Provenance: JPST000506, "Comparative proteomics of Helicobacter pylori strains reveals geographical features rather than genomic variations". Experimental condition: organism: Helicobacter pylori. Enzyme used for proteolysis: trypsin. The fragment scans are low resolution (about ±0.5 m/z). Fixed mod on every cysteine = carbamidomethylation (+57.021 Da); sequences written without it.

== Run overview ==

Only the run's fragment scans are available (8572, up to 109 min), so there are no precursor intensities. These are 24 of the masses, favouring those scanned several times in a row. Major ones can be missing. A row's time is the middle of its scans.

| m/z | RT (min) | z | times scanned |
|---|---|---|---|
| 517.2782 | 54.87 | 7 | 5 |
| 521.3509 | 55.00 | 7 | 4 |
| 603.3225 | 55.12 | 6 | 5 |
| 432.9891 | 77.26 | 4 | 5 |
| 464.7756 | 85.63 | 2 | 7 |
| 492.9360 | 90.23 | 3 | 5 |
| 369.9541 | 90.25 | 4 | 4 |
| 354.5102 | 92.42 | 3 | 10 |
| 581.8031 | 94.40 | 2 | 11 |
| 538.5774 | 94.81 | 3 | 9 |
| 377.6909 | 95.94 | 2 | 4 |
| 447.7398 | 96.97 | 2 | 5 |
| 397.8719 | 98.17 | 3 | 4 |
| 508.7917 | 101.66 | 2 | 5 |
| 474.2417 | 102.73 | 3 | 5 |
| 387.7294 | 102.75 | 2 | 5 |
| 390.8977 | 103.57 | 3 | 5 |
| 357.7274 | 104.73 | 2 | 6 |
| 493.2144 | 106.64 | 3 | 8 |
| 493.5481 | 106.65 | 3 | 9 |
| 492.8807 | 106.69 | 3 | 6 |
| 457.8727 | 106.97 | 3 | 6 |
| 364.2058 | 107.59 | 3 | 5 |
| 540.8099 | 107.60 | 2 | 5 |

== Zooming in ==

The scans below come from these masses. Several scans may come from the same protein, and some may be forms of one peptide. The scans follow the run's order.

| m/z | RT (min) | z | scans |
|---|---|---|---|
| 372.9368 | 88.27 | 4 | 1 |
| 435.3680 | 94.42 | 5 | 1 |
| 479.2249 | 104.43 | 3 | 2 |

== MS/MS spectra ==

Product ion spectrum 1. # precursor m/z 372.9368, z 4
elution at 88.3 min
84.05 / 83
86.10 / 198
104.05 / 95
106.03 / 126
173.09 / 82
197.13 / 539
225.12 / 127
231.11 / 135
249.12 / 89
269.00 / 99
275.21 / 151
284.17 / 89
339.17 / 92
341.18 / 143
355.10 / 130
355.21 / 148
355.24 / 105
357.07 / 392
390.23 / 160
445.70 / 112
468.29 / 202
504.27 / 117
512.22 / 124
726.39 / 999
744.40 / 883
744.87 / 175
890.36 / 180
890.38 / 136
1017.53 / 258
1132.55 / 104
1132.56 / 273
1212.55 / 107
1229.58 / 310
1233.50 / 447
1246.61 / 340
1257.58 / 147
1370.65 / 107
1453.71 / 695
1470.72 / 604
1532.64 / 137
Peptide call: unidentified

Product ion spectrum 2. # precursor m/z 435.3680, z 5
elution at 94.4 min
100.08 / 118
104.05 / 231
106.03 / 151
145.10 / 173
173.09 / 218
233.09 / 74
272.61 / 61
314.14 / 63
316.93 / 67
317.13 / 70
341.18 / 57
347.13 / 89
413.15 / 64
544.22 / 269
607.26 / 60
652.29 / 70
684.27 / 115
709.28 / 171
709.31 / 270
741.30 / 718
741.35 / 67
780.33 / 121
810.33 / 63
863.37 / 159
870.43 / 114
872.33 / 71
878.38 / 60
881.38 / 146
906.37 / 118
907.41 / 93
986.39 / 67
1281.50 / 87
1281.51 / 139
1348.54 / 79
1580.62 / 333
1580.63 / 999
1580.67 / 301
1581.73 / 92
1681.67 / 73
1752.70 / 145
Peptide call: ESEYLAHATCAVCHMCSM[Oxidation]
Confidence: 40%
Close rivals: ESEYLAHATCAVCHM[Oxidation]CSM (15%); anything else (45%)
Positional isomers that this scan does not fully resolve.
Protein: a variant or close relative of D-lactate dehydrogenase (cytochrome) (C2R72_08585, A0A2T6V1C8), if the peptide is right
Identified fragments, taking the likeliest candidate:
100.08 / 118 [?]
104.05 / 231 [imm(M)]
106.03 / 151 [?]
145.10 / 173 [?]
173.09 / 218 [?]
233.09 / 74 [?]
272.61 / 61 [?]
314.14 / 63 [?]
316.93 / 67 [?]
317.13 / 70 [?]
341.18 / 57 [y5(2+)]
347.13 / 89 [b6(2+)]
413.15 / 64 [y3]
544.22 / 269 [y4]
607.26 / 60 [?]
652.29 / 70 [?]
684.27 / 115 [?]
709.28 / 171 [?]
709.31 / 270 [?]
741.30 / 718 [?]
741.35 / 67 [?]
780.33 / 121 [?]
810.33 / 63 [?]
863.37 / 159 [?]
870.43 / 114 [?]
872.33 / 71 [?]
878.38 / 60 [?]
881.38 / 146 [?]
906.37 / 118 [?]
907.41 / 93 [?]
986.39 / 67 [?]
1281.50 / 87 [?]
1281.51 / 139 [?]
1348.54 / 79 [?]
1580.62 / 333 [?]
1580.63 / 999 [?]
1580.67 / 301 [?]
1581.73 / 92 [?]
1681.67 / 73 [?]
1752.70 / 145 [?]

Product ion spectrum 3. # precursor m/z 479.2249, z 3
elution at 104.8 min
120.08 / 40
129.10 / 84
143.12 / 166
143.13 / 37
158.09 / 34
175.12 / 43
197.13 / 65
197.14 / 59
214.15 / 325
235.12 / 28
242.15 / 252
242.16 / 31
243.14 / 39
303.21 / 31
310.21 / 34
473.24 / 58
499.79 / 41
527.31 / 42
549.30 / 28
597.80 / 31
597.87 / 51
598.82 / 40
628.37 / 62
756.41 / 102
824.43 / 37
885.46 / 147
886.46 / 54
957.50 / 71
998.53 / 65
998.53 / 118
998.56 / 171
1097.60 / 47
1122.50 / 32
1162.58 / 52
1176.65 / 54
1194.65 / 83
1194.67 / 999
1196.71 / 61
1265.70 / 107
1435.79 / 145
Peptide call: YAISNGFDPM[Oxidation]FR picked at isotope +2
Confidence: 35%
Close rivals: KNQEIEDCLMR (5%); anything else (60%)
The fragments do not clearly separate these candidates.
Protein: Glycosyltransferase family 4 protein (HGK51_04875, A0ABD7CDQ9), if the peptide is right
Identified fragments, taking the likeliest candidate:
120.08 / 40 [imm(F)]
129.10 / 84 [?]
143.12 / 166 [?]
143.13 / 37 [?]
158.09 / 34 [y1-NH3]
175.12 / 43 [y1]
197.13 / 65 [?]
197.14 / 59 [?]
214.15 / 325 [?]
235.12 / 28 [b2]
242.15 / 252 [?]
242.16 / 31 [?]
243.14 / 39 [?]
303.21 / 31 [?]
310.21 / 34 [?]
473.24 / 58 [?]
499.79 / 41 [?]
527.31 / 42 [?]
549.30 / 28 [b5]
597.80 / 31 [?]
597.87 / 51 [?]
598.82 / 40 [?]
628.37 / 62 [?]
756.41 / 102 [?]
824.43 / 37 [?]
885.46 / 147 [y7]
886.46 / 54 [y7 isotope]
957.50 / 71 [?]
998.53 / 65 [?]
998.53 / 118 [?]
998.56 / 171 [?]
1097.60 / 47 [?]
1122.50 / 32 [?]
1162.58 / 52 [?]
1176.65 / 54 [?]
1194.65 / 83 [?]
1194.67 / 999 [?]
1196.71 / 61 [?]
1265.70 / 107 [?]
1435.79 / 145 [?]

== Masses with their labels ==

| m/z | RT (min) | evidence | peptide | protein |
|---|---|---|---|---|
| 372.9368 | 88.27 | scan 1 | not assigned | - |
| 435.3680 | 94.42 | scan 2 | ESEYLAHATCAVCHMCSM[Oxidation] (only a guess) | a variant or close relative of D-lactate dehydrogenase (cytochrome) (A0A2T6V1C8), if the peptide is right |
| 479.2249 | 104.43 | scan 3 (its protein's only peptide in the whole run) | YAISNGFDPM[Oxidation]FR picked at isotope +2 (only a guess) | Glycosyltransferase family 4 protein (A0ABD7CDQ9), if the peptide is right (rests on one peptide) |